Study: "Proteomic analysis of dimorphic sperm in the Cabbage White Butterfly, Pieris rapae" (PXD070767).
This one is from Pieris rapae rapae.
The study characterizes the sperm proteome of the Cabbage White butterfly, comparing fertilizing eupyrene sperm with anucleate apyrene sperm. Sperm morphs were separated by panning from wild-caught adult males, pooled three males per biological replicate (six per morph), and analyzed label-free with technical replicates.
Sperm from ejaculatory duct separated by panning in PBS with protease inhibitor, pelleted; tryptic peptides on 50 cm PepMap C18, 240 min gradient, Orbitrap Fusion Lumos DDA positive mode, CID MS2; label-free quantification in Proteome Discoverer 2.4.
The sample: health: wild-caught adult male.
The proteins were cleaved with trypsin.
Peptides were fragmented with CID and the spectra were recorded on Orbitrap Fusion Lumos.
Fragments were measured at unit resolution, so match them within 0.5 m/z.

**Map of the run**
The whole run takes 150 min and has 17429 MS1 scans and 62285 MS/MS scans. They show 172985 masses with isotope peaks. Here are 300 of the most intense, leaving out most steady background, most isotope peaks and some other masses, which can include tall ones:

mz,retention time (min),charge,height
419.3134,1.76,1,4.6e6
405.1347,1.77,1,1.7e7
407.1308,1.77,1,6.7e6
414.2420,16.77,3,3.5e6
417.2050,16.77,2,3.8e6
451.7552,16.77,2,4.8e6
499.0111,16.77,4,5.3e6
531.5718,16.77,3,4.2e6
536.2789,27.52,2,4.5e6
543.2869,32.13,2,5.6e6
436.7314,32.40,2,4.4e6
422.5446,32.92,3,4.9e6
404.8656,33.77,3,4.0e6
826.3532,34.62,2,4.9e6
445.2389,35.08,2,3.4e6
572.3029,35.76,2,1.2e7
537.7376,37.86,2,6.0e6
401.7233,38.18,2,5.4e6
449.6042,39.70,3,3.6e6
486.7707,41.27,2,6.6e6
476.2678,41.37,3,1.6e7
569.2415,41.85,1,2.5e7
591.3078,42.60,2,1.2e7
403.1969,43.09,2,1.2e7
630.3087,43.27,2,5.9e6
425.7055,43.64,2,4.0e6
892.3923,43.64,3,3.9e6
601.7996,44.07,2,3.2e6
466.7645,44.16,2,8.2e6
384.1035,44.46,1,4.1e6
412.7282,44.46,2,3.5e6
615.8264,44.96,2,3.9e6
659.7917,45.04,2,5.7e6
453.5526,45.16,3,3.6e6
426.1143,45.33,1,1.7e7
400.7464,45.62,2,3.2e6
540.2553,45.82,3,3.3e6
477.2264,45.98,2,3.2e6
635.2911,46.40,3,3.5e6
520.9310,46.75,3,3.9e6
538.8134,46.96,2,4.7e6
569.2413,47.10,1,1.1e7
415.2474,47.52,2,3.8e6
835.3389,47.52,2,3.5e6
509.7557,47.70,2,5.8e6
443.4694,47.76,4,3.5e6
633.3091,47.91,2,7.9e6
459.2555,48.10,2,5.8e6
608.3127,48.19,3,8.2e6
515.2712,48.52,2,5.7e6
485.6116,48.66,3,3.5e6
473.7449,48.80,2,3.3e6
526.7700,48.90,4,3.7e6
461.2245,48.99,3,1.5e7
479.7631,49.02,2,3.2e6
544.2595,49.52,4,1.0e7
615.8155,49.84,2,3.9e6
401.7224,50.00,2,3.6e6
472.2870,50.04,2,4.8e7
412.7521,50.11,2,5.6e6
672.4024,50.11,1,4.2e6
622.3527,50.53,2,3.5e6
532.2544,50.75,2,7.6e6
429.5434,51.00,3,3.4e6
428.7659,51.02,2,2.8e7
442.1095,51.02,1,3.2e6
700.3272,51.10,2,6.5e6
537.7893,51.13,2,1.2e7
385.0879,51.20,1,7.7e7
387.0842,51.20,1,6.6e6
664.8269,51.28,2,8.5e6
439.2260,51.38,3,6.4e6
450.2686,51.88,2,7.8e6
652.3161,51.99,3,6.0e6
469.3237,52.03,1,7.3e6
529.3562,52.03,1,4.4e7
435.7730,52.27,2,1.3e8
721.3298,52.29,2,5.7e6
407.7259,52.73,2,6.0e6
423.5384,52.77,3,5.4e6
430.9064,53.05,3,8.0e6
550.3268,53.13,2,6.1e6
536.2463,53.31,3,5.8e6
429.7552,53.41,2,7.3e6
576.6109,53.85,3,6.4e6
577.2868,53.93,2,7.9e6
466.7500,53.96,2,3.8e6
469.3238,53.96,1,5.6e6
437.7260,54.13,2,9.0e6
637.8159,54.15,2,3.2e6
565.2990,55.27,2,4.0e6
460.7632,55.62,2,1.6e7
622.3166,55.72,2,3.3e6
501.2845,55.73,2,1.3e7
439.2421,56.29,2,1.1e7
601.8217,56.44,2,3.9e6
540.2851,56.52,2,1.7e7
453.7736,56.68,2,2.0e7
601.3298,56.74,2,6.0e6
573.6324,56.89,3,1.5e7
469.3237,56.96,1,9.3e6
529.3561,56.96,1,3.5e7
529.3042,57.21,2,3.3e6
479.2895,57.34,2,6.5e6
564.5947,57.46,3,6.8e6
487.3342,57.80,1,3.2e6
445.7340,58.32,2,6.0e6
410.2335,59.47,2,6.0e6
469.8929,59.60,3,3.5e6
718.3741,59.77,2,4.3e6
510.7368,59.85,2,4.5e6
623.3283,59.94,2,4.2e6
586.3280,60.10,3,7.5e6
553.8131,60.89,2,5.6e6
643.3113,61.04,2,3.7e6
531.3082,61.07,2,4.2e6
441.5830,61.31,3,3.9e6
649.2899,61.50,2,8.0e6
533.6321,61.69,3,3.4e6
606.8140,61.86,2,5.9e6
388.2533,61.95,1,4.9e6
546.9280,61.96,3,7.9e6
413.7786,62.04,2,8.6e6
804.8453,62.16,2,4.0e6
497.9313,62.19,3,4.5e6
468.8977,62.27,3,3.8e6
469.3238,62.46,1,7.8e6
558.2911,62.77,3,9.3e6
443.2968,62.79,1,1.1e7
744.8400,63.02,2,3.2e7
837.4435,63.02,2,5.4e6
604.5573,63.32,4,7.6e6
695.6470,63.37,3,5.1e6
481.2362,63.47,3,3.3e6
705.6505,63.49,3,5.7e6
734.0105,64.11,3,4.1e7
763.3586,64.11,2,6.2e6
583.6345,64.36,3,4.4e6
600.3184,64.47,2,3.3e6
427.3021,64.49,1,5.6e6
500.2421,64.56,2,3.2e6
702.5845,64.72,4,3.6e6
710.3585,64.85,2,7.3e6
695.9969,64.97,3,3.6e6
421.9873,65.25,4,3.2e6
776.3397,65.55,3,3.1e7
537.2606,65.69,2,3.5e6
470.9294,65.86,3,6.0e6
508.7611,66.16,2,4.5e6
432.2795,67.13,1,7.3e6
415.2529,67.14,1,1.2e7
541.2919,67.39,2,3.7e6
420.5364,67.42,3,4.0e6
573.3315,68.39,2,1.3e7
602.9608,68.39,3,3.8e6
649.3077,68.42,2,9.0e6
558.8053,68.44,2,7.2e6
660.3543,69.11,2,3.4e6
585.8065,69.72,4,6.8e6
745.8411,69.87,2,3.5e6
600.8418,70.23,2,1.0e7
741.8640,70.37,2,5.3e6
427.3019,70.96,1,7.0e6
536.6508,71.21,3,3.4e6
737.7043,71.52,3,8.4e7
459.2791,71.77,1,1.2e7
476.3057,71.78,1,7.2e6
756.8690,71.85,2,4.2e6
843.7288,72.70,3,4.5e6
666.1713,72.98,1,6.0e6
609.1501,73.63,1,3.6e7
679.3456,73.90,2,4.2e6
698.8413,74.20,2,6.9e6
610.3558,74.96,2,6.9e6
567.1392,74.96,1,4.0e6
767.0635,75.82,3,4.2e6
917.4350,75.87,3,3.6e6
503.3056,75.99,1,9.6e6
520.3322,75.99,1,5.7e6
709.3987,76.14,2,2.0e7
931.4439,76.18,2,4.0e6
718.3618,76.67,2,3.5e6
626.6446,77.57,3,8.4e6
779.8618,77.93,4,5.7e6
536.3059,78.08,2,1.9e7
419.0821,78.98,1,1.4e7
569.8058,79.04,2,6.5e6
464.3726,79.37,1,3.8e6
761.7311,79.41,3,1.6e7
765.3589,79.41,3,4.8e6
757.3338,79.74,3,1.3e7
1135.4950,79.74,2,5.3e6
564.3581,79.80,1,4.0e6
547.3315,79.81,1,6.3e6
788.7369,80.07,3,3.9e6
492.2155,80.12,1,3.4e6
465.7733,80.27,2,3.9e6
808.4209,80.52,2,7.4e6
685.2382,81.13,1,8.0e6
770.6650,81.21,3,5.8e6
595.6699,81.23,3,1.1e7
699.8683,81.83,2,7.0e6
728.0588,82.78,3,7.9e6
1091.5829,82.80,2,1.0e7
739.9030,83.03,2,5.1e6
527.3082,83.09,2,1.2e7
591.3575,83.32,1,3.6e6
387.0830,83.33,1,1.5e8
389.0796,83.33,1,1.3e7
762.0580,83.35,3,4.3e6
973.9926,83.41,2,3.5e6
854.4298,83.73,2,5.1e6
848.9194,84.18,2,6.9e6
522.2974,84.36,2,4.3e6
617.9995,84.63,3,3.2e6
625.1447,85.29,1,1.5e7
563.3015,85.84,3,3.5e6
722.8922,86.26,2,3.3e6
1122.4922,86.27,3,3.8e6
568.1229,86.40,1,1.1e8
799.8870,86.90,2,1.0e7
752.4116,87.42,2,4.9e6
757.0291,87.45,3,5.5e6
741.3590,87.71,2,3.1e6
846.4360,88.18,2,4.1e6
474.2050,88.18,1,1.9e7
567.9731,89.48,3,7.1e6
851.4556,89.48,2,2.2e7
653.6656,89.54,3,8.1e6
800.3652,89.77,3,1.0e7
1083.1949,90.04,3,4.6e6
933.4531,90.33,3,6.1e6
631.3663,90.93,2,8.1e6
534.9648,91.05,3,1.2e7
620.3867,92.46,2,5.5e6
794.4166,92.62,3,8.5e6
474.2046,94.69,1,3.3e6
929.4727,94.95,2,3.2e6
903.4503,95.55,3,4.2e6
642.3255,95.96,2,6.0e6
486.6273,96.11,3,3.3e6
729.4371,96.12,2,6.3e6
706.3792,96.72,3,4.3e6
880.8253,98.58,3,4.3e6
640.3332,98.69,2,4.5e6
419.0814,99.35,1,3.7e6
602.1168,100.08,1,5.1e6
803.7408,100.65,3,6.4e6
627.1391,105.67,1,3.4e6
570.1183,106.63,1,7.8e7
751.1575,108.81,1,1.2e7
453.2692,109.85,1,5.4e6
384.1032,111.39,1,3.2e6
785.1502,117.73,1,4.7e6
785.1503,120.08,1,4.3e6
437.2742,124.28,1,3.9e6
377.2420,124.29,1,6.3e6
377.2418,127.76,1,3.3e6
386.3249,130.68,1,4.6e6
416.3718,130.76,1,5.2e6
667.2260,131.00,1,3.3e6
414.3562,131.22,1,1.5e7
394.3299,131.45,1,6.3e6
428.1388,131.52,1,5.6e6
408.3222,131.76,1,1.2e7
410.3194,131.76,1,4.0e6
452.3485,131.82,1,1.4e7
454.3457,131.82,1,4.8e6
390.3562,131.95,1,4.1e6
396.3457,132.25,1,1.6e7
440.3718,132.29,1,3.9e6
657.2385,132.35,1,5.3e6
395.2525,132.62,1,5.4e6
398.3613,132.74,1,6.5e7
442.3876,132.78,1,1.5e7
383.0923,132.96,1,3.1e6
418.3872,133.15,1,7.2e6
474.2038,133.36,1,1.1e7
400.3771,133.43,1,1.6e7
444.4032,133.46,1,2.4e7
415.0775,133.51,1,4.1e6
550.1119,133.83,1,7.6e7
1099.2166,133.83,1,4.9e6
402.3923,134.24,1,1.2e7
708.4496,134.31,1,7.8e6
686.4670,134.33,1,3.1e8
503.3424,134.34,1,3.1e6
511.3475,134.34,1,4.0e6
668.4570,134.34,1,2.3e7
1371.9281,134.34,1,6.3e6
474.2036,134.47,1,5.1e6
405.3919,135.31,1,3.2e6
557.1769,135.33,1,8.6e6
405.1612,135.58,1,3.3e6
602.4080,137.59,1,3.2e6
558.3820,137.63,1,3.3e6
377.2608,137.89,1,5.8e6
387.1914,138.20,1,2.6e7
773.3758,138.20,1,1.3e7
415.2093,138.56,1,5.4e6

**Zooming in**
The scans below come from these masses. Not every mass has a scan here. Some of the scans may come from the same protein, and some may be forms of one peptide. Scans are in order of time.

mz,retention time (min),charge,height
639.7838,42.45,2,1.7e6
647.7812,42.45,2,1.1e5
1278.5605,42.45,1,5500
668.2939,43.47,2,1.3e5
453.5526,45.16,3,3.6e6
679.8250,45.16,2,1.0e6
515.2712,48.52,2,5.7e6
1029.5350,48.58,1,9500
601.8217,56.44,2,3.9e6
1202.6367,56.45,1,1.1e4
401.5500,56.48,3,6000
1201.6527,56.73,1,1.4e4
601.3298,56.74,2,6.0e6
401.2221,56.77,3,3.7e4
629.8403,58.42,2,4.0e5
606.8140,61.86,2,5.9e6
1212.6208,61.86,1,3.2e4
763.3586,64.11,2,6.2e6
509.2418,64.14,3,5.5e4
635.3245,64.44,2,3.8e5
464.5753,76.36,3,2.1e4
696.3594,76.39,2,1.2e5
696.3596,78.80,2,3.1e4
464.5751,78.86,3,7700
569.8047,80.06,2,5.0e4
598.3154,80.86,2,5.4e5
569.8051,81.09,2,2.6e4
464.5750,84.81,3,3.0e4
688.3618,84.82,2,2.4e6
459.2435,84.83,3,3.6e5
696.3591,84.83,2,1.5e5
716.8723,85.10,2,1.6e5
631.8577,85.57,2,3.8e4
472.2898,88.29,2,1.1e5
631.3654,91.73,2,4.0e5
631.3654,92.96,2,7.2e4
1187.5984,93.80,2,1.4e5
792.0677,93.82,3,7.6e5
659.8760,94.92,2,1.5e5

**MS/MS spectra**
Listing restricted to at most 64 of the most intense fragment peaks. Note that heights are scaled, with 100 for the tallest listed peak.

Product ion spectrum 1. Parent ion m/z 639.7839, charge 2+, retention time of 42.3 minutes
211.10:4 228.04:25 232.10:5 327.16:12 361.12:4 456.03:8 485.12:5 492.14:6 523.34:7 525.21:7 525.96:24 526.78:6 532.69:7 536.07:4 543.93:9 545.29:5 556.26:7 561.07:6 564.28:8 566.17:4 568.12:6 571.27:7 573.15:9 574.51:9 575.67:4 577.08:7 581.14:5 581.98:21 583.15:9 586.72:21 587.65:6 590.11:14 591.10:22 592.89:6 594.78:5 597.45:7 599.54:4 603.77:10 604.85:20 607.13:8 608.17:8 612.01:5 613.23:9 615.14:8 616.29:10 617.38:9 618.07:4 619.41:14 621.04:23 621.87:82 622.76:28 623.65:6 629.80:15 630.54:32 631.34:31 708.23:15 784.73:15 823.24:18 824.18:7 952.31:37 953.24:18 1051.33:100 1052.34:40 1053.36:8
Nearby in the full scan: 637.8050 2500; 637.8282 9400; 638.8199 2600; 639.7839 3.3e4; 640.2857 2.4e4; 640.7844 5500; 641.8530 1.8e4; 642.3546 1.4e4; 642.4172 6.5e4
Matched peaks:
232.10  y2+ +GR
361.12  y3+ +E
492.14  y4+ +M
607.13  y5+ +D
708.23  y6+ +T
823.24  y7+ +D
952.31  y8+ +E
1051.33  y9+ +V
228.04  b2+ +VQ
327.16  b3+ +V
571.27  b5+ +ED
211.10  b2-NH3+
590.11  y10++ or y5-NH3+
630.54  prec-H2O++
824.18  y7+ iso1
953.24  y8+ iso1
1052.34  y9+ iso1
ID: VQVEDTDMEGR
Match probability: 0.99

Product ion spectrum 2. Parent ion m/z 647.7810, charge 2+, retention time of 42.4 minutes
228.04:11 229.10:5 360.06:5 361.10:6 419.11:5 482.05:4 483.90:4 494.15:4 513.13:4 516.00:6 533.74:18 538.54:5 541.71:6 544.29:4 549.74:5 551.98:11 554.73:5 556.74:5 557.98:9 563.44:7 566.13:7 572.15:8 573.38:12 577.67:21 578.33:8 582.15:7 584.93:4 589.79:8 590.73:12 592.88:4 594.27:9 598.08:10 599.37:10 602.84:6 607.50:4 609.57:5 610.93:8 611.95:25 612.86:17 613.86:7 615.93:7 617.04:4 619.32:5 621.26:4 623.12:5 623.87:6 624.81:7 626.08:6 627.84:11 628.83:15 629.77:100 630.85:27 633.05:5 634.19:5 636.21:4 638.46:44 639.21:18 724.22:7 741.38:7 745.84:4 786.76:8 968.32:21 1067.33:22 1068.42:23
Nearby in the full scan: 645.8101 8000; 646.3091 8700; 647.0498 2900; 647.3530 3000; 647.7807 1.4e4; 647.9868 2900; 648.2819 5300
Against scan 1, this peptide measures about 15.99 Da heavier. Shared peaks include that scan's b2+ and y3+. Shifted by that mass: scan 1's y5+ to 623.12, y6+ to 724.22, y8+ to 968.32, y9+ to 1067.33.
Matched peaks:
361.10  y3+ +EGR
623.12  y5+ +DM(ox)
724.22  y6+ +T
968.32  y8+ +ED
1067.33  y9+ +V
598.08  y10++ +Q
228.04  b2+ +VQ
638.46  prec-H2O++
ID: VQVEDTDM(ox)EGR
Match probability: 0.95

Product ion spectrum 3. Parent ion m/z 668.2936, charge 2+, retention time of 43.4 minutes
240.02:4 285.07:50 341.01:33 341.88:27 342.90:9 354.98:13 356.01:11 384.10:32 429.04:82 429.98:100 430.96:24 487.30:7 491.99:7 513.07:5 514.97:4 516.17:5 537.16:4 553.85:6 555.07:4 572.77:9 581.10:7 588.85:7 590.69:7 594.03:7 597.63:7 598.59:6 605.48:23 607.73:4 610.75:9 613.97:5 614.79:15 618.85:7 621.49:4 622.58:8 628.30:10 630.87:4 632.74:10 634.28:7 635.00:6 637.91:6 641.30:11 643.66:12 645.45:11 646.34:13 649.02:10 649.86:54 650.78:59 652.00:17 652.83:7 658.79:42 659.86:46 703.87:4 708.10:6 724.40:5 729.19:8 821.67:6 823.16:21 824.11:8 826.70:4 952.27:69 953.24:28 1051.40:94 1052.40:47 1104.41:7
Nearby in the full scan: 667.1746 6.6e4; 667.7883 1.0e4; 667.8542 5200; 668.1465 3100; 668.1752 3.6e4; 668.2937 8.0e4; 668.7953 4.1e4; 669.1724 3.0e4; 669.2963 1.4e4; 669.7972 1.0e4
Relative to scan 1, this peptide measures about 57.02 Da heavier. Recurring here: that scan's y7+, y8+ and y9+. Moved by the same mass: that scan's b2+ to 285.07, b3+ to 384.10, b5+ to 628.30.
Matched peaks:
823.16  y7+
952.27  y8+ +E
1051.40  y9+ +V
285.07  b2+ +(cam)-VQ
384.10  b3+ +V
513.07  b4+ +E
628.30  b5+ +D
729.19  b6+ +T
1104.41  b9+ +DME
658.79  prec-H2O++
824.11  y7+ iso1
953.24  y8+ iso1
1052.40  y9+ iso1
ID: (cam)-VQVEDTDMEGR
Match probability: 0.55

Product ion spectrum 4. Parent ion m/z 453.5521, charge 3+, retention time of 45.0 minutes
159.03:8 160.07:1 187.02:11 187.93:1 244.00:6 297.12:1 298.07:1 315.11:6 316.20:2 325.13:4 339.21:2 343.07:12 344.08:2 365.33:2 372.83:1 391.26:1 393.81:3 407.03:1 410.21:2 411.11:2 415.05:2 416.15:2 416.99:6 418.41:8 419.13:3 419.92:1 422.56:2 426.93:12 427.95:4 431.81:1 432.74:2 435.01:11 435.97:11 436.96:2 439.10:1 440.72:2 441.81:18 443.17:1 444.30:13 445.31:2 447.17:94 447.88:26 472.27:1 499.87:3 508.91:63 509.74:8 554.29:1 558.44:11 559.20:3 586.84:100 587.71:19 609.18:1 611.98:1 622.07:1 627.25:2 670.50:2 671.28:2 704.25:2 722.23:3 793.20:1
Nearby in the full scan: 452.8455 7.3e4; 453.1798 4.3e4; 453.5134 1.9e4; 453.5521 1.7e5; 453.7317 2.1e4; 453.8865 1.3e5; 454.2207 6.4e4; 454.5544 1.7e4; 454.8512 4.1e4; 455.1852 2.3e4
Matched peaks:
393.81  y6++
444.30  y7++ +T
508.91  y8++ +E
558.44  y9++ +V
586.84  y10++ +G
187.02  b2+ +DA
244.00  b3+ +G
343.07  b4+ +V
325.13  b4-H2O+
447.88  prec-H2O+++
ID: DAGVETGDRPWR
Match probability: 0.99

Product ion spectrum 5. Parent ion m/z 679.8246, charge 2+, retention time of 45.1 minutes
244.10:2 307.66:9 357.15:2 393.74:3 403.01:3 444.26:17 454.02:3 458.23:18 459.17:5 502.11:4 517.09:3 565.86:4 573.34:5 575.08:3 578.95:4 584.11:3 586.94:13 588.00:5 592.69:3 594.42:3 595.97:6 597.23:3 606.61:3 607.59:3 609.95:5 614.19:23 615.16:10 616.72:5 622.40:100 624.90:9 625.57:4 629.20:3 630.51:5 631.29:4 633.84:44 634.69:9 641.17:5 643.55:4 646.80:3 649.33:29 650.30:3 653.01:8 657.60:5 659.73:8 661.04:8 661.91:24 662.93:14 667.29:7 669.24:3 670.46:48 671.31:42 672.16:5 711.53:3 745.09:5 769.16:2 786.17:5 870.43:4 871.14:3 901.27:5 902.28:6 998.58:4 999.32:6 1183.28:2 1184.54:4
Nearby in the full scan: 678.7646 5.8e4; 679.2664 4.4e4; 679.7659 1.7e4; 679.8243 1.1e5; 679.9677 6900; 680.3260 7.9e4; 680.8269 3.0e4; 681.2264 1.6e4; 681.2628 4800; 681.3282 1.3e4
Matched peaks:
458.23  y3+ +PWR
614.19  y4+ +R
786.17  y6+ +GD
586.94  y10++
622.40  y11++ +A
244.10  b3+ +DAG
745.09  b8+
901.27  b9+ +R
1184.54  b11+ +PW
597.23  y4-NH3+
769.16  y6-NH3+
999.32  y8-NH3+
454.02  b5-H2O+
444.26  y7++ or a5+
670.46  prec-H2O++
459.17  y3+ iso1
615.16  y4+ iso1
ID: DAGVETGDRPWR
Match probability: 0.99

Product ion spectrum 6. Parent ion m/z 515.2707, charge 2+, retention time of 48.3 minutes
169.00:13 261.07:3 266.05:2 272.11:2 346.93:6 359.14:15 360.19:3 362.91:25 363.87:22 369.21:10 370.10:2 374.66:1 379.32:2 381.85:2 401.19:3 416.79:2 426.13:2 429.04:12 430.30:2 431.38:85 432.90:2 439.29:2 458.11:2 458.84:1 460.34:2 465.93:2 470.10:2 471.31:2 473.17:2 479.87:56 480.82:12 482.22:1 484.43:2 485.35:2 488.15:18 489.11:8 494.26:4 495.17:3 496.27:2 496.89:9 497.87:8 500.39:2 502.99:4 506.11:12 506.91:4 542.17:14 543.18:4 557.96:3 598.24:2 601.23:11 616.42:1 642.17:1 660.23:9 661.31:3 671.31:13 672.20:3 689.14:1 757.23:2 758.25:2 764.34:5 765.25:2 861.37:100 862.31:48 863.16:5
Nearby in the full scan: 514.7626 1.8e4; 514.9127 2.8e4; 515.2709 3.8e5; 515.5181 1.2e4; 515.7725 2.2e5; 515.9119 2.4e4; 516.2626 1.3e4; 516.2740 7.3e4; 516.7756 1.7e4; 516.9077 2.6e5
Matched peaks:
359.14  y3+ +PSR
488.15  y4+ +E
601.23  y5+ +L
764.34  y6+ +Y
861.37  y7+ +P
431.38  y7++
479.87  y8++ +P
169.00  b2+ +AP
266.05  b3+ +P
429.04  b4+ +Y
542.17  b5+ +L
671.31  b6+ +E
470.10  y4-H2O+
401.19  a4+
506.11  prec-H2O++
360.19  y3+ iso1
489.11  y4+ iso1
543.18  b5+ iso1
672.20  b6+ iso1
765.25  y6+ iso1
862.31  y7+ iso1
ID: APPYLEPSR
Match probability: 0.99

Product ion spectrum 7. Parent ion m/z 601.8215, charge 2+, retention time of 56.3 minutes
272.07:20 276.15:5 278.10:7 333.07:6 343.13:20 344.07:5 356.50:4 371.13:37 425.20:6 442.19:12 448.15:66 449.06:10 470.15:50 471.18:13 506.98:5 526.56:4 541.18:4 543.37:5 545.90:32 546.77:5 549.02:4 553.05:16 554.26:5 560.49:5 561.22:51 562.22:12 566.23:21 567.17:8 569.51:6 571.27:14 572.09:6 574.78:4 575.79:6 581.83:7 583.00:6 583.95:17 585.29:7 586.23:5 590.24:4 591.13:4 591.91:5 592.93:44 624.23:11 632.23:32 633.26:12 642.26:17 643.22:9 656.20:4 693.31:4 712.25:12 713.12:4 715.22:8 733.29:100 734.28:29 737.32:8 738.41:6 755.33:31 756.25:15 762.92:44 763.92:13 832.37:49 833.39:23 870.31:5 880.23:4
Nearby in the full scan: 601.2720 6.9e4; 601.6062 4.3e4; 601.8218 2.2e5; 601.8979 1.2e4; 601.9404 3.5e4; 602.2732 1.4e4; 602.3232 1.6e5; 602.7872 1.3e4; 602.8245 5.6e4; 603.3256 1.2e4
Matched peaks:
276.15  y2+ +TR
333.07  y3+ +G
448.15  y4+ +N(deam)
561.22  y5+ +L
632.23  y6+ +A
733.29  y7+ +T
832.37  y8+ +V
272.07  b3+ +VGD
371.13  b4+ +V
470.15  b5+ +V
571.27  b6+ +T
642.26  b7+ +A
755.33  b8+ +L
870.31  b9+ +N(deam)
624.23  b7-H2O+
737.32  b8-H2O+
343.13  a4+
442.19  a5+
592.93  prec-H2O++
449.06  y4+ iso1
471.18  b5+ iso1
562.22  y5+ iso1
572.09  b6+ iso1
633.26  y6+ iso1
643.22  b7+ iso1
734.28  y7+ iso1
756.25  b8+ iso1
833.39  y8+ iso1
ID: VGDVVTALN(deam)GTR
Match probability: 0.99

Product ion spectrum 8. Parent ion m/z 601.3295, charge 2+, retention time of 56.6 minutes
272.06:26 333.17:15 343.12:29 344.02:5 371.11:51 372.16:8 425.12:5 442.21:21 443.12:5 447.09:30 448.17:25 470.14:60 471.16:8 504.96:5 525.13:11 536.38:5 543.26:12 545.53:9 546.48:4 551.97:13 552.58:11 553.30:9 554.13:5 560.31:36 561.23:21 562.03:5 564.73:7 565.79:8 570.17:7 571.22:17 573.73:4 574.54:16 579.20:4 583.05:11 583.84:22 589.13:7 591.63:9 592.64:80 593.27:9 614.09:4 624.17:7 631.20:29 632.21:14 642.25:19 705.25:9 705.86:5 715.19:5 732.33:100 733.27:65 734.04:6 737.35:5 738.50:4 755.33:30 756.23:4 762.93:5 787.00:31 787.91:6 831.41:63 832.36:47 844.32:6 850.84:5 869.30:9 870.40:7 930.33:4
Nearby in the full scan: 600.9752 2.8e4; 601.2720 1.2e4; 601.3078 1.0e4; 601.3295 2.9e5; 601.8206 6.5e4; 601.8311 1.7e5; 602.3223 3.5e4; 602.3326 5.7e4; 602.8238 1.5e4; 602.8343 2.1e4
Relative to scan 7, this peptide measures about 0.98 Da lighter. Recurring here: that scan's b3+, b4+, b5+, b6+, b7+, b8+ and y3+.
Matched peaks:
333.17  y3+ +GTR
447.09  y4+ +N
560.31  y5+ +L
631.20  y6+ +A
732.33  y7+ +T
831.41  y8+ +V
551.97  y11++ +GDV
272.06  b3+ +VGD
371.11  b4+ +V
470.14  b5+ +V
571.22  b6+ +T
642.25  b7+ +A
755.33  b8+ +L
869.30  b9+ +N
553.30  b6-H2O+
624.17  b7-H2O+
737.35  b8-H2O+
343.12  a4+
442.21  a5+
592.64  prec-H2O++
372.16  b4+ iso1
471.16  b5+ iso1
632.21  y6+ iso1
756.23  b8+ iso1
870.40  b9+ iso1
ID: VGDVVTALNGTR
Match probability: 0.99

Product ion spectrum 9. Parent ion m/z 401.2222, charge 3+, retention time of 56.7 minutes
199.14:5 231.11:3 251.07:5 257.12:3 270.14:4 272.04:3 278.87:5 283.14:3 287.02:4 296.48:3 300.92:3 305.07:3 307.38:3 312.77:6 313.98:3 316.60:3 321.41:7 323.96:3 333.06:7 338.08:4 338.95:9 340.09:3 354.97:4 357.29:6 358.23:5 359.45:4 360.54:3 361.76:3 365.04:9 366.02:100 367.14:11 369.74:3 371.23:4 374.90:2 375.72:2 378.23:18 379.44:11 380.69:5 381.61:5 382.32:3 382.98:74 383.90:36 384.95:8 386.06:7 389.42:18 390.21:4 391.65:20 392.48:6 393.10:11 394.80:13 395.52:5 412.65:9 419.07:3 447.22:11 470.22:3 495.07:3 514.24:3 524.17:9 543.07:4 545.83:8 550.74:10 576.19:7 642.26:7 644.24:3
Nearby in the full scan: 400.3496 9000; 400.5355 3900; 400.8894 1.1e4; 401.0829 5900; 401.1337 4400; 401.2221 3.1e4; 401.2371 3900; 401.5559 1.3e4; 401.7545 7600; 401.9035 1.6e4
The same neutral mass as scan 8, in a different charge state and at about the same time. The peaks in common include scan 8's b3+, b4+, b5+, b7+, y3+ and y4+.
Matched peaks:
333.06  y3+ +GTR
447.22  y4+ +N
272.04  b3+ +VGD
371.23  b4+ +V
470.22  b5+ +V
642.26  b7+ +TA
378.23  b8++ +L
ID: VGDVVTALNGTR
Match probability: 0.90

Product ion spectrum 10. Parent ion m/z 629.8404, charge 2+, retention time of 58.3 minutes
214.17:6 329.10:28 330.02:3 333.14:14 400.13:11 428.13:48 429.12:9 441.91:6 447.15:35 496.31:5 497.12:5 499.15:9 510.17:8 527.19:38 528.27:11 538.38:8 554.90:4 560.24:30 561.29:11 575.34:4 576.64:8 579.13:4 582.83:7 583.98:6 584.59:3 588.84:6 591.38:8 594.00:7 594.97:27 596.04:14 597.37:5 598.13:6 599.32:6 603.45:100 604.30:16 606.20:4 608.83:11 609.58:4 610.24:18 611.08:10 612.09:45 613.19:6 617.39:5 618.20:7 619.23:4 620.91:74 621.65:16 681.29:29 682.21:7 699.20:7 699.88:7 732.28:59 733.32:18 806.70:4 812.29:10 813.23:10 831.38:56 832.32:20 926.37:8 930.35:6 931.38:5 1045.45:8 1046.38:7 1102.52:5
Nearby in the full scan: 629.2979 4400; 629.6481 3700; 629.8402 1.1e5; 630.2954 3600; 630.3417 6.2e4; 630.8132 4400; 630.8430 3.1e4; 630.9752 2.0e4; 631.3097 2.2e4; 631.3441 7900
Relative to scan 9, this peptide measures about 57.02 Da heavier. The peaks in common include scan 9's y3+ and y4+. Shifted by that mass: that scan's b3+ to 329.10, b4+ to 428.13, b5+ to 527.19, b7+ to 699.20.
Matched peaks:
333.14  y3+ +GTR
447.15  y4+ +N
560.24  y5+ +L
732.28  y7+ +TA
831.38  y8+ +V
1045.45  y10+ +DV
1102.52  y11+ +G
214.17  b2+ +(cam)-VG
329.10  b3+ +D
428.13  b4+ +V
527.19  b5+ +V
699.20  b7+ +TA
812.29  b8+ +L
926.37  b9+ +N
510.17  b5-NH3+
610.24  b6-H2O+
681.29  b7-H2O+
400.13  a4+
499.15  a5+
620.91  prec-H2O++
528.27  b5+ iso1
561.29  y5+ iso1
682.21  b7-H2O+ iso1
733.32  y7+ iso1
832.32  y8+ iso1
ID: (cam)-VGDVVTALNGTR
Match probability: 0.85

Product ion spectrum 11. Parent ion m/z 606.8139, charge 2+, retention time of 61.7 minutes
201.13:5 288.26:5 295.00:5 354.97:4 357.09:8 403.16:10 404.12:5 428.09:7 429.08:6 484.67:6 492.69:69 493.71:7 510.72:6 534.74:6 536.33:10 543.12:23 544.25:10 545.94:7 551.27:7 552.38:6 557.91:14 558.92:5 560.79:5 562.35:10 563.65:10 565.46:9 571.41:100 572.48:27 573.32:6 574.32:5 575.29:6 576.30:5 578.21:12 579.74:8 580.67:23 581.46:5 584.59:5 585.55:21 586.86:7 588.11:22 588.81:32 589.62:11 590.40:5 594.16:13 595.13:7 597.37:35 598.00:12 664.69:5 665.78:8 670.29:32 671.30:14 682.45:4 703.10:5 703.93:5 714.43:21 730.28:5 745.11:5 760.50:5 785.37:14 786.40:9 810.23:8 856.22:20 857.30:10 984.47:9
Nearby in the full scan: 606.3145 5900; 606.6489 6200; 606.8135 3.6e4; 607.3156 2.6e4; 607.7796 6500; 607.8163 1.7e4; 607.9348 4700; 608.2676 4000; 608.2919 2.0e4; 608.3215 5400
Matched peaks:
288.26  y2+ +LR
403.16  y3+ +D
670.29  y6+ +PAV
785.37  y7+ +D
856.22  y8+ +A
984.47  y9+ +Q
492.69  y9++
357.09  b3+ +DIQ
428.09  b4+ +A
543.12  b5+ +D
810.23  b8+ +PAV
201.13  a2+
597.37  prec-H2O++
544.25  b5+ iso1
671.30  y6+ iso1
786.40  y7+ iso1
857.30  y8+ iso1
ID: DIQADPAVDLR
Match probability: 0.99

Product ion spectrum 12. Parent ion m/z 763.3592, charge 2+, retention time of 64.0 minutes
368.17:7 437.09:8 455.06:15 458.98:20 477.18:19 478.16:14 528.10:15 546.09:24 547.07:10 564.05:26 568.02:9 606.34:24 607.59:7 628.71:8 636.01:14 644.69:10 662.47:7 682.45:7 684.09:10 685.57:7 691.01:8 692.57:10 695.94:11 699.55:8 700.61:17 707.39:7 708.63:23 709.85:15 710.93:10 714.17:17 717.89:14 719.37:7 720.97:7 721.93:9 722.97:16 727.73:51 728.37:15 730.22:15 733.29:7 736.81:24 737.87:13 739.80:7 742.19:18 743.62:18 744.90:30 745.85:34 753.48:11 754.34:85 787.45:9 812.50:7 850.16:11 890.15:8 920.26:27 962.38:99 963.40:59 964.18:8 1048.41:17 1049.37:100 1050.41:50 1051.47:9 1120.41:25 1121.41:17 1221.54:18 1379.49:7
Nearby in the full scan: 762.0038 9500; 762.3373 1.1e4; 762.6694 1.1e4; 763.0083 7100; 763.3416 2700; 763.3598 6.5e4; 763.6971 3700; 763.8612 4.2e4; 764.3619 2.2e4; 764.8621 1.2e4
Matched peaks:
606.34  y6+
962.38  y9+ +PC(cam)V
1049.37  y10+ +S
1120.41  y11+ +A
1221.54  y12+ +T
477.18  b5+
564.05  b6+ +S
920.26  b9+ +PC(cam)V
1048.41  b11+ +GA
1379.49  b14+ +AFL
682.45  y13-H2O++
458.98  b5-H2O+
546.09  b6-H2O+
754.34  prec-H2O++
547.07  b6-H2O+ iso1
963.40  y9+ iso1
1050.41  y10+ iso1
1121.41  y11+ iso1
ID: GSC(cam)TASPC(cam)VGAAFLK
Match probability: 0.99

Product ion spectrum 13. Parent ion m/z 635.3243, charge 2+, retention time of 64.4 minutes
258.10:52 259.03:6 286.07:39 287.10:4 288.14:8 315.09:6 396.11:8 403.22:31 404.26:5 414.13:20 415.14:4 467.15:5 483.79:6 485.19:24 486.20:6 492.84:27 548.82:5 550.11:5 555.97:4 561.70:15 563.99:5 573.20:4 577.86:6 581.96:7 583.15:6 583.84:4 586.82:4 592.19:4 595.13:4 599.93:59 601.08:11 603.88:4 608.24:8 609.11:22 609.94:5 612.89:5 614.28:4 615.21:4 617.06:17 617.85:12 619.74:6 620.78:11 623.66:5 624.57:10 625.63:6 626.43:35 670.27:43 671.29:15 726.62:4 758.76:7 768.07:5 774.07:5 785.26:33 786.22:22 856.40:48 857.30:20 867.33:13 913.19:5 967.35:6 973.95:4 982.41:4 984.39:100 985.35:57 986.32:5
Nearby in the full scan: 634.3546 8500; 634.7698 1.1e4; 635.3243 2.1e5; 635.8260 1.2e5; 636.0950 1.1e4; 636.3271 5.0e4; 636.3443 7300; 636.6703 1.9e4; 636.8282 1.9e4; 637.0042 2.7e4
Matched peaks:
288.14  y2+ +LR
403.22  y3+ +D
573.20  y5+ +AV
670.27  y6+ +P
785.26  y7+ +D
856.40  y8+ +A
984.39  y9+ +Q
492.84  y9++
286.07  b2+ +(cam)-DI
414.13  b3+ +Q
485.19  b4+ +A
867.33  b8+
982.41  b9+ +D
396.11  b3-H2O+
467.15  b4-H2O+
258.10  a2+
626.43  prec-H2O++
404.26  y3+ iso1
415.14  b3+ iso1
486.20  b4+ iso1
671.29  y6+ iso1
857.30  y8+ iso1
985.35  y9+ iso1
ID: (cam)-DIQADPAVDLR
Match probability: 0.45

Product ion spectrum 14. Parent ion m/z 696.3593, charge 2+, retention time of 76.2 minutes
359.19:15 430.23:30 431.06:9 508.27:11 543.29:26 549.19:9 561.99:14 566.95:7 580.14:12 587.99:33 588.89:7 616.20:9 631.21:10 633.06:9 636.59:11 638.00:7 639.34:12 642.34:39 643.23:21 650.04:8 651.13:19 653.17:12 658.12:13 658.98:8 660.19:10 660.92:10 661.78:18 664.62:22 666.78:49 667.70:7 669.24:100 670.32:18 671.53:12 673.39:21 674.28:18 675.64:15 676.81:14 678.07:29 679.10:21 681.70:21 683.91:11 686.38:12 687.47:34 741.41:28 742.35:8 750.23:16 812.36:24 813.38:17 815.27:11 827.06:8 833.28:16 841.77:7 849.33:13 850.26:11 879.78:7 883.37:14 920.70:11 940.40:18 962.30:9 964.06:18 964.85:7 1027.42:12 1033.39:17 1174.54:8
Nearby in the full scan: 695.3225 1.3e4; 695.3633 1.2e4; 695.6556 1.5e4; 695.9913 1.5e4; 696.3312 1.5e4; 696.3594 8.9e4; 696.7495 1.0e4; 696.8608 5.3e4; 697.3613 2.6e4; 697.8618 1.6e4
Matched peaks:
359.19  y3+ +ALR
430.23  y4+ +A
543.29  y5+ +L
642.34  y6+ +V
741.41  y7+ +V
812.36  y8+ +A
883.37  y9+ +A
940.40  y10+ +G
1027.42  y11+ +S
1174.54  y12+ +M(ox)
587.99  y12++
580.14  b6+
651.13  b7+ +A
750.23  b8+ +V
849.33  b9+ +V
962.30  b10+ +L
1033.39  b11+ +A
633.06  b7-H2O+
687.47  prec-H2O++
431.06  y4+ iso1
643.23  y6+ iso1
742.35  y7+ iso1
ID: GC(cam)M(ox)SGAAVVLAALR
Match probability: 0.99

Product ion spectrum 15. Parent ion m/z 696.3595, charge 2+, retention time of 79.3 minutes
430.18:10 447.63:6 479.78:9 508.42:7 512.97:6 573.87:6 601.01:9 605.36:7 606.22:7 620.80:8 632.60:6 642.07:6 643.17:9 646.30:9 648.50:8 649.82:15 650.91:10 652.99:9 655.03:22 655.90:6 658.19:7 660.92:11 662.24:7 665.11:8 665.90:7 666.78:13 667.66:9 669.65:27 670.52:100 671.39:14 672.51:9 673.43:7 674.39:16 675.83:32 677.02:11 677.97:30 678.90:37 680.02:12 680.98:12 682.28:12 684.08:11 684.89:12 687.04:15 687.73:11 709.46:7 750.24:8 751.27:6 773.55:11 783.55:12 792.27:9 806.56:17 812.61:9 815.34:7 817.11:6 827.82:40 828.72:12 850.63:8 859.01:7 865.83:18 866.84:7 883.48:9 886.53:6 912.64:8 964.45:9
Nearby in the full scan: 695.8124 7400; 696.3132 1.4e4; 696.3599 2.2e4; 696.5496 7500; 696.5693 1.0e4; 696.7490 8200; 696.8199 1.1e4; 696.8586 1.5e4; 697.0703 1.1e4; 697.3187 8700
Same precursor as scan 14, but 3 min later. Shared peaks include scan 14's b8+, y4+, y8+ and y9+.
Matched peaks:
430.18  y4+
812.61  y8+
883.48  y9+ +A
750.24  b8+
ID: GC(cam)M(ox)SGAAVVLAALR
Match probability: 0.90

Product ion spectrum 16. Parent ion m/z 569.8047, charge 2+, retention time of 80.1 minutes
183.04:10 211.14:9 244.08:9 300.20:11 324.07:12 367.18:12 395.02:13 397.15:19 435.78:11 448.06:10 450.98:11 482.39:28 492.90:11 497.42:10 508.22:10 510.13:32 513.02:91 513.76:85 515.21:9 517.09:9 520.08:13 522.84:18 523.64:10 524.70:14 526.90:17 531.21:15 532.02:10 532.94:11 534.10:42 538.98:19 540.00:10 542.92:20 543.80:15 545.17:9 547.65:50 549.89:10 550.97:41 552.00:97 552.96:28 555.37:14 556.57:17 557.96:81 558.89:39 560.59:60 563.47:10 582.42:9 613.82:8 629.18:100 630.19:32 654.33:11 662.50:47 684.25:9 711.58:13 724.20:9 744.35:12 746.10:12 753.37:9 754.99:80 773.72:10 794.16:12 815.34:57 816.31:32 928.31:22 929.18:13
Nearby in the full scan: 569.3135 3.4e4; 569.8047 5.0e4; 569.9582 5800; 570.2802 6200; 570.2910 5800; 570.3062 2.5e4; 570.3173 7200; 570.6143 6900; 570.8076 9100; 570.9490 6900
Matched peaks:
395.02  y3+ +YGR
557.96  y4+ +Y
629.18  y5+ +A
815.34  y6+ +W
928.31  y7+ +L
513.02  y8++ +P
211.14  b2+ +LP
324.07  b3+ +L
510.13  b4+ +W
744.35  b6+ +AY
183.04  a2+
560.59  prec-H2O++
558.89  y4+ iso1
630.19  y5+ iso1
816.31  y6+ iso1
929.18  y7+ iso1
ID: LPLWAYYGR
Match probability: 0.99

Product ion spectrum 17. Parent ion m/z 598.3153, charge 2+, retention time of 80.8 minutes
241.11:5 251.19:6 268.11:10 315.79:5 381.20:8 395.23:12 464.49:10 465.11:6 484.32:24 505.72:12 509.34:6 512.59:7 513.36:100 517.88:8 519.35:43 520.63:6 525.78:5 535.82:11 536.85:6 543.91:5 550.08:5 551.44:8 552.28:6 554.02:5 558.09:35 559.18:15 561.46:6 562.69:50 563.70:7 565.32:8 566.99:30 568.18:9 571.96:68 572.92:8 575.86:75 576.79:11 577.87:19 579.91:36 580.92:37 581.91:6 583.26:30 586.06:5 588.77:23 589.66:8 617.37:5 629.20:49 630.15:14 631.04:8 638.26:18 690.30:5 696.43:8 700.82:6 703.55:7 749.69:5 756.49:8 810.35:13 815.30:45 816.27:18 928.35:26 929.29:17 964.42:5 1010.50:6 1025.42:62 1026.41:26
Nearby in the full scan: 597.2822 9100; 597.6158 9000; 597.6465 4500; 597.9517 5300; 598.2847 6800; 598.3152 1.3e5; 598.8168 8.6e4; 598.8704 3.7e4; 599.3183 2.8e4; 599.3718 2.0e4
Relative to scan 16, the neutral mass is about 57.02 Da heavier. The peaks in common include scan 16's y3+, y4+, y5+, y6+, y7+ and y8++. Moved by the same mass: scan 16's b2+ to 268.11, b3+ to 381.20.
Matched peaks:
395.23  y3+ +YGR
558.09  y4+ +Y
629.20  y5+ +A
815.30  y6+ +W
928.35  y7+ +L
1025.42  y8+ +P
513.36  y8++
268.11  b2+ +(cam)-LP
381.20  b3+ +L
638.26  b5+ +WA
964.42  b7+ +YY
559.18  y4+ iso1
630.15  y5+ iso1
816.27  y6+ iso1
929.29  y7+ iso1
1026.41  y8+ iso1
ID: (cam)-LPLWAYYGR
Match probability: 0.85

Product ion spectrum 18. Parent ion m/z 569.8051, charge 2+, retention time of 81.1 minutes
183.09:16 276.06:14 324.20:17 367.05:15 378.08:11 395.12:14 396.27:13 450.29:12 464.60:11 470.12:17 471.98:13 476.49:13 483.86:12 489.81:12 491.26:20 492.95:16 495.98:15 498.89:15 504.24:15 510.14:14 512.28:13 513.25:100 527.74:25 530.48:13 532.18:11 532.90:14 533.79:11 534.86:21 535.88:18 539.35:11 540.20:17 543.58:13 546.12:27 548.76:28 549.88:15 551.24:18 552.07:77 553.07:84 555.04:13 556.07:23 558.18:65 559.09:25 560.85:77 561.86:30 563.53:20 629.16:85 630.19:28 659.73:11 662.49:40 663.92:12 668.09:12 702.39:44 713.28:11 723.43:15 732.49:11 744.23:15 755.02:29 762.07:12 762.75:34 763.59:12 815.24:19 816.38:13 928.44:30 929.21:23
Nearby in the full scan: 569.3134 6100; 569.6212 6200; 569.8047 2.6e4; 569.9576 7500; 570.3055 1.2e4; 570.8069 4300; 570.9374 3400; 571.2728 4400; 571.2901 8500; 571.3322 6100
The same precursor as scan 16. The peaks in common include scan 16's b4+, b6+, y3+, y4+, y5+, y6+, y7+ and y8++.
Matched peaks:
395.12  y3+ +YGR
558.18  y4+ +Y
629.16  y5+ +A
815.24  y6+ +W
928.44  y7+ +L
513.25  y8++ +P
324.20  b3+ +LPL
510.14  b4+ +W
744.23  b6+ +AY
378.08  y3-NH3+
183.09  a2+
560.85  prec-H2O++
559.09  y4+ iso1
630.19  y5+ iso1
816.38  y6+ iso1
ID: LPLWAYYGR
Match probability: 0.99

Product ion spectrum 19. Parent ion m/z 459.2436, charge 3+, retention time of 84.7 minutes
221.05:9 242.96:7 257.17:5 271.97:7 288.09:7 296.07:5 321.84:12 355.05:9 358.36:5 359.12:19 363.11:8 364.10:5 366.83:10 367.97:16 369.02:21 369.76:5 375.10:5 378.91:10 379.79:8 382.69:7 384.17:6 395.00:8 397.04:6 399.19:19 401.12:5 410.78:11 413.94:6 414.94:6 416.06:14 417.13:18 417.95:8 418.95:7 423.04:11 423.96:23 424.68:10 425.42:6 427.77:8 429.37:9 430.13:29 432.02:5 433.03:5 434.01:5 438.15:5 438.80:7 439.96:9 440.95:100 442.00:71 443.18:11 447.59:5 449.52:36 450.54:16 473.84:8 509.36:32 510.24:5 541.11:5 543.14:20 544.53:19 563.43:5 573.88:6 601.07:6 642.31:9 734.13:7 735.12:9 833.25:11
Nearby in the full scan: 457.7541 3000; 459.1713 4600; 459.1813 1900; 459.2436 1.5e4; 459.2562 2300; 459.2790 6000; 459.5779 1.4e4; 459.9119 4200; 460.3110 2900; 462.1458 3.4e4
Against scan 14, the neutral mass is about 16.00 Da lighter. Recurring here: that scan's y3+, y4+, y5+ and y6+. Shifted by that mass: scan 14's b8+ to 734.13, b9+ to 833.25.
Matched peaks:
288.09  y2+ +LR
359.12  y3+ +A
430.13  y4+ +A
543.14  y5+ +L
642.31  y6+ +V
321.84  y6++
734.13  b8+
367.97  b8++
833.25  b9+ +V
417.13  b9++
473.84  b10++ +L
509.36  b11++ +A
544.53  b12++ +A
ID: GC(cam)MSGAAVVLAALR
Match probability: 0.90

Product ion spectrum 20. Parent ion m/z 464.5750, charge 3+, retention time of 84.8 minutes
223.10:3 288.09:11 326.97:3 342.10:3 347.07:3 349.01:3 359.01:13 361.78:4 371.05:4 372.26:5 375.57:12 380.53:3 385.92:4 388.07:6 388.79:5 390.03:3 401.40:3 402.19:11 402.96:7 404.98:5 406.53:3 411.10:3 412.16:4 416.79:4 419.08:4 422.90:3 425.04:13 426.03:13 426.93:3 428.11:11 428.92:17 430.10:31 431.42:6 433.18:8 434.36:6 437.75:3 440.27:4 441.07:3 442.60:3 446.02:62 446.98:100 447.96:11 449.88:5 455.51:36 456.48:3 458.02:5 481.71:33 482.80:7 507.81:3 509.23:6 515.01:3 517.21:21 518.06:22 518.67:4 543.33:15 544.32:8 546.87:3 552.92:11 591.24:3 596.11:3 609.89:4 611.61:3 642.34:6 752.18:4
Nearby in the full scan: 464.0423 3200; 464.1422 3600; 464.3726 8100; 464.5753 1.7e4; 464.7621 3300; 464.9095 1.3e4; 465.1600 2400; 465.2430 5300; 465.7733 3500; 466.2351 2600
Same neutral mass as scan 14, in a different charge state, but 9 min later. Shared peaks include scan 14's y3+, y4+, y5+ and y6+.
Matched peaks:
288.09  y2+ +LR
359.01  y3+ +A
430.10  y4+ +A
543.33  y5+ +L
642.34  y6+ +V
375.57  b8++
425.04  b9++ +V
481.71  b10++ +L
517.21  b11++ +A
552.92  b12++ +A
ID: GC(cam)M(ox)SGAAVVLAALR
Match probability: 0.90

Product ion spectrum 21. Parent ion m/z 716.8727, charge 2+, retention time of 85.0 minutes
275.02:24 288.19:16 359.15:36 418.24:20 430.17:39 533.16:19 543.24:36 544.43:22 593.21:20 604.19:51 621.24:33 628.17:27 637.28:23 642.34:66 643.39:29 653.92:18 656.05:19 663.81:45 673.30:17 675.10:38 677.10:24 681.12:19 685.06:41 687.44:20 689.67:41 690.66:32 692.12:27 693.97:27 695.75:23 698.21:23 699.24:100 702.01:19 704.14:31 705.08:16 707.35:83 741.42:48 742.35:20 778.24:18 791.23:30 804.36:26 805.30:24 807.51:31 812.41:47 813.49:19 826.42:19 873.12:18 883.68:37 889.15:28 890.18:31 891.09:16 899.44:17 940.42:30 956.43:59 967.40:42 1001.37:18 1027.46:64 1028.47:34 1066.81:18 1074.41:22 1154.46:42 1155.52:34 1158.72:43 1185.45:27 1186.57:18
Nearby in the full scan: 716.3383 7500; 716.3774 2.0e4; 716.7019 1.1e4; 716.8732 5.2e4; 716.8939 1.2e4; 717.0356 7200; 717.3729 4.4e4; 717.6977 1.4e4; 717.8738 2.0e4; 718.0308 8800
Compared with scan 19, the neutral mass is about 57.02 Da heavier. Recurring here: scan 19's y2+, y3+, y4+, y5+ and y6+. Moved by the same mass: that scan's b8+ to 791.23, b9+ to 890.18.
Matched peaks:
288.19  y2+ +LR
359.15  y3+ +A
430.17  y4+ +A
543.24  y5+ +L
642.34  y6+ +V
741.42  y7+ +V
812.41  y8+ +A
883.68  y9+ +A
940.42  y10+ +G
1027.46  y11+ +S
1158.72  y12+ +M
275.02  b2+ +(cam)-GC(cam)
621.24  b6+
692.12  b7+ +A
791.23  b8+ +V
890.18  b9+ +V
1074.41  b11+ +LA
593.21  a6+
643.39  y6+ iso1
742.35  y7+ iso1
813.49  y8+ iso1
891.09  b9+ iso1
1028.47  y11+ iso1
ID: (cam)-GC(cam)MSGAAVVLAALR
Match probability: 0.60

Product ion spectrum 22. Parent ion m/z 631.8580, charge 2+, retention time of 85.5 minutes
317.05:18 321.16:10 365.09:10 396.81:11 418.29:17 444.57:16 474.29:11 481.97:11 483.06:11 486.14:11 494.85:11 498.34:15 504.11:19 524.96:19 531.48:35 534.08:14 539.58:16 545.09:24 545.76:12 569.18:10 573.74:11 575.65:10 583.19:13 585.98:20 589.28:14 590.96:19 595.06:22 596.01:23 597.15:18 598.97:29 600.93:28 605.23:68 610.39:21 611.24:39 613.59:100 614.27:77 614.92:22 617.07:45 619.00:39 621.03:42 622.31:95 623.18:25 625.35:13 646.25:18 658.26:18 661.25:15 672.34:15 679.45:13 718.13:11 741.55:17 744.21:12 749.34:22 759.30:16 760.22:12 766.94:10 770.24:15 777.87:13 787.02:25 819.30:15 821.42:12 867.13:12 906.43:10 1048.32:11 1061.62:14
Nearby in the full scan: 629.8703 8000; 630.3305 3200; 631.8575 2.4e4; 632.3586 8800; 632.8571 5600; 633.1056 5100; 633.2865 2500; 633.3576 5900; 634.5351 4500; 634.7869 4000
Matched peaks:
317.05  y3+ +AAR
545.09  y5+ +N(deam)L
646.25  y6+ +T
759.30  y7+ +L
906.43  y8+ +F
1048.32  y10+ +AA
504.11  b5+
617.07  b6+ +L
718.13  b7+ +T
486.14  b5-H2O+
ID: TLAAFLTN(deam)LAAR
Match probability: 0.95

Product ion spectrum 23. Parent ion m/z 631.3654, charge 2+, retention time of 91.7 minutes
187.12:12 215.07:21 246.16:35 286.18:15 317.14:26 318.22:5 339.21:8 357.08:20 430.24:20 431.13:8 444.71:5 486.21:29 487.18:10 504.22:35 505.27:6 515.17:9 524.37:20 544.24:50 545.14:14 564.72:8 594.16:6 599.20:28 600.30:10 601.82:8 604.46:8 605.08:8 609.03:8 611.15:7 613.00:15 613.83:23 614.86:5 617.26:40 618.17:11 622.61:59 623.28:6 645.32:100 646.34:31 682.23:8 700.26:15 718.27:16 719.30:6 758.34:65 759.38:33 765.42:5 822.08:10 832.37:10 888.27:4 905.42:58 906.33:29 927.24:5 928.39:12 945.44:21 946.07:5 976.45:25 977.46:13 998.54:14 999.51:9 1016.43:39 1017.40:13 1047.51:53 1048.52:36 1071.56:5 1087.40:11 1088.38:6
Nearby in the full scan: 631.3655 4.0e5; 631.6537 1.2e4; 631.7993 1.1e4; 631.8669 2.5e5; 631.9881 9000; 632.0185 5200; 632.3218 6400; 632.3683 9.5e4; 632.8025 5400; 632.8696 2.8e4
Compared with scan 22, the neutral mass is about 0.99 Da lighter. The peaks in common include that scan's b5+, b6+, b7+ and y3+.
Matched peaks:
246.16  y2+ +AR
317.14  y3+ +A
430.24  y4+ +L
544.24  y5+ +N
645.32  y6+ +T
758.34  y7+ +L
905.42  y8+ +F
976.45  y9+ +A
1047.51  y10+ +A
524.37  y10++
215.07  b2+ +TL
286.18  b3+ +A
357.08  b4+ +A
504.22  b5+ +F
617.26  b6+ +L
718.27  b7+ +T
832.37  b8+ +N
945.44  b9+ +L
1016.43  b10+ +A
1087.40  b11+ +A
339.21  b4-H2O+
486.21  b5-H2O+
599.20  b6-H2O+
700.26  b7-H2O+
928.39  b9-NH3+
998.54  b10-H2O+
187.12  a2+
622.61  prec-H2O++
431.13  y4+ iso1
487.18  b5-H2O+ iso1
505.27  b5+ iso1
545.14  y5+ iso1
600.30  b6-H2O+ iso1
618.17  b6+ iso1
646.34  y6+ iso1
719.30  b7+ iso1
759.38  y7+ iso1
906.33  y8+ iso1
977.46  y9+ iso1
1017.40  b10+ iso1
1048.52  y10+ iso1
1088.38  b11+ iso1
ID: TLAAFLTNLAAR
Match probability: 0.99

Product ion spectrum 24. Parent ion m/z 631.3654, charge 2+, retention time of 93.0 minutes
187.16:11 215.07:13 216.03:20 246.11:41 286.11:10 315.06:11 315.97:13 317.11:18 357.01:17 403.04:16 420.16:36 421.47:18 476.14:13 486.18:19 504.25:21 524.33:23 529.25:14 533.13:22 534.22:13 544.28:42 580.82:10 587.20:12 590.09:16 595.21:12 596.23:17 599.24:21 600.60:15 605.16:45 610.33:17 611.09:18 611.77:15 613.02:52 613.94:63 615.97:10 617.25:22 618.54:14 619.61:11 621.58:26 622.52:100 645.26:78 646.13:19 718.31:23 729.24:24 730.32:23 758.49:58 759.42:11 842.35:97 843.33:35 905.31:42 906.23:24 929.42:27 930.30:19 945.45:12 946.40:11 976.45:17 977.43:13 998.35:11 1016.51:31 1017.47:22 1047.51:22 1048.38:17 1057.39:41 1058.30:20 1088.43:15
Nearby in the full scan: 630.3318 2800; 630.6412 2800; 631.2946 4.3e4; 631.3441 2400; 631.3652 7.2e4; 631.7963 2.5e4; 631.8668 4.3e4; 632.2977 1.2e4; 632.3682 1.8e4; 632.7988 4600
Same precursor as scan 23. Shared peaks include that scan's y3+, y5+, y6+, y7+, y8+, y9+, y10+ and y10++.
Matched peaks:
246.11  y2+ +AR
317.11  y3+ +A
544.28  y5+ +NL
645.26  y6+ +T
758.49  y7+ +L
905.31  y8+ +F
976.45  y9+ +A
1047.51  y10+ +A
524.33  y10++
580.82  y11++ +L
215.07  b2+ +TL
286.11  b3+ +A
357.01  b4+ +A
504.25  b5+ +F
617.25  b6+ +L
718.31  b7+ +T
945.45  b9+ +NL
1016.51  b10+ +A
486.18  b5-H2O+
599.24  b6-H2O+
187.16  a2+
476.14  a5+
622.52  prec-H2O++
646.13  y6+ iso1
759.42  y7+ iso1
906.23  y8+ iso1
977.43  y9+ iso1
1017.47  b10+ iso1
1048.38  y10+ iso1
ID: TLAAFLTNLAAR
Match probability: 0.99

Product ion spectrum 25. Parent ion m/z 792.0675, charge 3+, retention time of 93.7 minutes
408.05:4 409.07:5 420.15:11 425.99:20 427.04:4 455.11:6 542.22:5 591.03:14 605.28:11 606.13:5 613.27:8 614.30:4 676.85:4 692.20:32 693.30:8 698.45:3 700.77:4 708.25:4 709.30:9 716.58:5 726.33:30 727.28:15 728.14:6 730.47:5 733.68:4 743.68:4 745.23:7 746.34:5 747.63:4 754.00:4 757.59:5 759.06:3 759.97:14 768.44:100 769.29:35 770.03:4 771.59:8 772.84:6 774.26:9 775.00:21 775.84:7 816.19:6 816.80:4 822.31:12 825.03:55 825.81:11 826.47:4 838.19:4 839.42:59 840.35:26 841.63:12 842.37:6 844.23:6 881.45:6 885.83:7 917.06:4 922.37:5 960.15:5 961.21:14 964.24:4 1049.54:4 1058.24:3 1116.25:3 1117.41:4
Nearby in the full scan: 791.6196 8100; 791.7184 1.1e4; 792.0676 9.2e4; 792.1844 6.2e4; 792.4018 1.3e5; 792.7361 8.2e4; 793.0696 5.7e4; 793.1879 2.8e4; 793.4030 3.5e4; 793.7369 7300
Matched peaks:
420.15  y3+ +C(cam)LK
605.28  y5+ +GQ
692.20  y6+ +S
922.37  y8+ +MV
768.44  y13++
825.03  y14++ +I
881.45  y15++ +I
917.06  y16++ +A
455.11  b5+
542.22  b6+ +S
613.27  b7+ +A
726.33  b8+ +I
839.42  b9+ +I
1049.54  b11+ +PL
774.26  y7-NH3+
709.30  b8-NH3+
822.31  b9-NH3+
606.13  y5+ iso1
614.30  b7+ iso1
693.30  y6+ iso1
727.28  b8+ iso1
840.35  b9+ iso1
ID: AGINVSAIIPLC(cam)ENMVSGQC(cam)LK
Match probability: 0.90

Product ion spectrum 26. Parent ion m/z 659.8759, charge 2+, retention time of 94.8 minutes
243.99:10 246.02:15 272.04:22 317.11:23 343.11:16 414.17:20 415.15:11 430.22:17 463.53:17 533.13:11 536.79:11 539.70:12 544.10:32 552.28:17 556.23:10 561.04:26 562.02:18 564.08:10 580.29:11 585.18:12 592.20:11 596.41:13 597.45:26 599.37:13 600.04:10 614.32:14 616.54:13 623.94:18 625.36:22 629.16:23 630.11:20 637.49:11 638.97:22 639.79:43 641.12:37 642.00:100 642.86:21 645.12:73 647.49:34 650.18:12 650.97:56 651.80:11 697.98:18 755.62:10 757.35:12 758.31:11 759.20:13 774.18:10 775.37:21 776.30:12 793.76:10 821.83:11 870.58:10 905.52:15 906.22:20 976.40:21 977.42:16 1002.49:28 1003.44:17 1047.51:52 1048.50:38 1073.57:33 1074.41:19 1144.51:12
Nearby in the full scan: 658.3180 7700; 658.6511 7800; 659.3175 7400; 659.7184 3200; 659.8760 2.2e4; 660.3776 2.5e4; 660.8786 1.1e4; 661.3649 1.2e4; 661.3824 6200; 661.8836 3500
Compared with scan 23, this peptide measures about 57.02 Da heavier. Shared peaks include scan 23's y2+, y3+, y4+, y5+, y6+, y8+, y9+ and y10+. Moved by the same mass: scan 23's b2+ to 272.04, b3+ to 343.11, b4+ to 414.17, b7+ to 775.37, b9+ to 1002.49.
Matched peaks:
246.02  y2+ +AR
317.11  y3+ +A
430.22  y4+ +L
544.10  y5+ +N
645.12  y6+ +T
905.52  y8+ +FL
976.40  y9+ +A
1047.51  y10+ +A
272.04  b2+ +(cam)-TL
343.11  b3+ +A
414.17  b4+ +A
775.37  b7+ +FLT
1002.49  b9+ +NL
1073.57  b10+ +A
1144.51  b11+ +A
757.35  b7-H2O+
243.99  a2+
533.13  a5+
650.97  prec-H2O++
776.30  b7+ iso1
977.42  y9+ iso1
1003.44  b9+ iso1
1048.50  y10+ iso1
1074.41  b10+ iso1
ID: (cam)-TLAAFLTNLAAR
Match probability: 0.75

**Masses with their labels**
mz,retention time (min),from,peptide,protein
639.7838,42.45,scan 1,VQVEDTDMEGR,Cytosol aminopeptidase (A0A220K8P1)
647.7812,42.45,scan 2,VQVEDTDM(ox)EGR,Cytosol aminopeptidase (A0A220K8P1)
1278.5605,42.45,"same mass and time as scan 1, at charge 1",VQVEDTDMEGR,Cytosol aminopeptidase (A0A220K8P1)
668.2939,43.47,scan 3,(cam)-VQVEDTDMEGR (uncertain),"Cytosol aminopeptidase (A0A220K8P1), if the peptide is right"
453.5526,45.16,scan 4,DAGVETGDRPWR,Cytosol aminopeptidase (A0A220K8P1)
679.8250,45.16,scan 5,DAGVETGDRPWR,Cytosol aminopeptidase (A0A220K8P1)
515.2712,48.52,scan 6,APPYLEPSR,Cytosol aminopeptidase (A0A220K8P1)
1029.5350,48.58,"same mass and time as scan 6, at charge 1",APPYLEPSR,Cytosol aminopeptidase (A0A220K8P1)
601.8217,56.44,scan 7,VGDVVTALN(deam)GTR,Cytosol aminopeptidase (A0A220K8P1)
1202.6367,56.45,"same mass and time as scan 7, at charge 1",VGDVVTALN(deam)GTR,Cytosol aminopeptidase (A0A220K8P1)
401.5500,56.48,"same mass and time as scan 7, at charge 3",VGDVVTALN(deam)GTR,Cytosol aminopeptidase (A0A220K8P1)
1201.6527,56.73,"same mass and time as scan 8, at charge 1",VGDVVTALNGTR,Cytosol aminopeptidase (A0A220K8P1)
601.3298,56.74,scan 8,VGDVVTALNGTR,Cytosol aminopeptidase (A0A220K8P1)
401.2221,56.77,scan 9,VGDVVTALNGTR,Cytosol aminopeptidase (A0A220K8P1)
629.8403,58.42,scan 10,(cam)-VGDVVTALNGTR,Cytosol aminopeptidase (A0A220K8P1)
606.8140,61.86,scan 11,DIQADPAVDLR,Cytosol aminopeptidase (A0A220K8P1)
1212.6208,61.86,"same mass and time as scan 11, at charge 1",DIQADPAVDLR,Cytosol aminopeptidase (A0A220K8P1)
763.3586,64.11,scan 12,GSC(cam)TASPC(cam)VGAAFLK,Cytosol aminopeptidase (A0A220K8P1)
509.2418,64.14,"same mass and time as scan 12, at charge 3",GSC(cam)TASPC(cam)VGAAFLK,Cytosol aminopeptidase (A0A220K8P1)
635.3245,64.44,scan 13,(cam)-DIQADPAVDLR (only a guess),"Cytosol aminopeptidase (A0A220K8P1), if the peptide is right"
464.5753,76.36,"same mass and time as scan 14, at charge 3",GC(cam)M(ox)SGAAVVLAALR,Cytosol aminopeptidase (A0A220K8P1)
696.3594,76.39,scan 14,GC(cam)M(ox)SGAAVVLAALR,Cytosol aminopeptidase (A0A220K8P1)
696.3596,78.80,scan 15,GC(cam)M(ox)SGAAVVLAALR,Cytosol aminopeptidase (A0A220K8P1)
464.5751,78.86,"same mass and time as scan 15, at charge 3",GC(cam)M(ox)SGAAVVLAALR,Cytosol aminopeptidase (A0A220K8P1)
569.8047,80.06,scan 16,LPLWAYYGR,Cytosol aminopeptidase (A0A220K8P1)
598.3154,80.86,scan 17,(cam)-LPLWAYYGR,Cytosol aminopeptidase (A0A220K8P1)
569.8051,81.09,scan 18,LPLWAYYGR,Cytosol aminopeptidase (A0A220K8P1)
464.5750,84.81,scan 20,GC(cam)M(ox)SGAAVVLAALR,Cytosol aminopeptidase (A0A220K8P1)
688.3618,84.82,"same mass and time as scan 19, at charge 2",GC(cam)MSGAAVVLAALR,Cytosol aminopeptidase (A0A220K8P1)
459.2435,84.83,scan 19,GC(cam)MSGAAVVLAALR,Cytosol aminopeptidase (A0A220K8P1)
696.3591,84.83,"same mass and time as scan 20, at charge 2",GC(cam)M(ox)SGAAVVLAALR,Cytosol aminopeptidase (A0A220K8P1)
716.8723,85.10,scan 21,(cam)-GC(cam)MSGAAVVLAALR (uncertain),"Cytosol aminopeptidase (A0A220K8P1), if the peptide is right"
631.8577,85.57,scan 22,TLAAFLTN(deam)LAAR,Cytosol aminopeptidase (A0A220K8P1)
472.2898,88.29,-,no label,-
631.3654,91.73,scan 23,TLAAFLTNLAAR,Cytosol aminopeptidase (A0A220K8P1)
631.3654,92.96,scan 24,TLAAFLTNLAAR,Cytosol aminopeptidase (A0A220K8P1)
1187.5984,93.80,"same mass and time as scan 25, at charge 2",AGINVSAIIPLC(cam)ENMVSGQC(cam)LK,Cytosol aminopeptidase (A0A220K8P1)
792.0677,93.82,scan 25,AGINVSAIIPLC(cam)ENMVSGQC(cam)LK,Cytosol aminopeptidase (A0A220K8P1)
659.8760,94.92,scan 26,(cam)-TLAAFLTNLAAR (uncertain),"Cytosol aminopeptidase (A0A220K8P1), if the peptide is right"

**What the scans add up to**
- Scans 1, 2, 4, 5, 6, 7, 8, 9, 10, 11, 12, 14, 15, 16, 17, 18, 19, 20, 22, 23, 24 and 25: 10 peptides of Cytosol aminopeptidase (A0A220K8P1, Pieris rapae). These scans cover residues 233-246, 253-297, 350-381, 384-398, 421-429 and 437-448 of its 455 residues. Scans 3, 13, 21 and 26 may belong here too.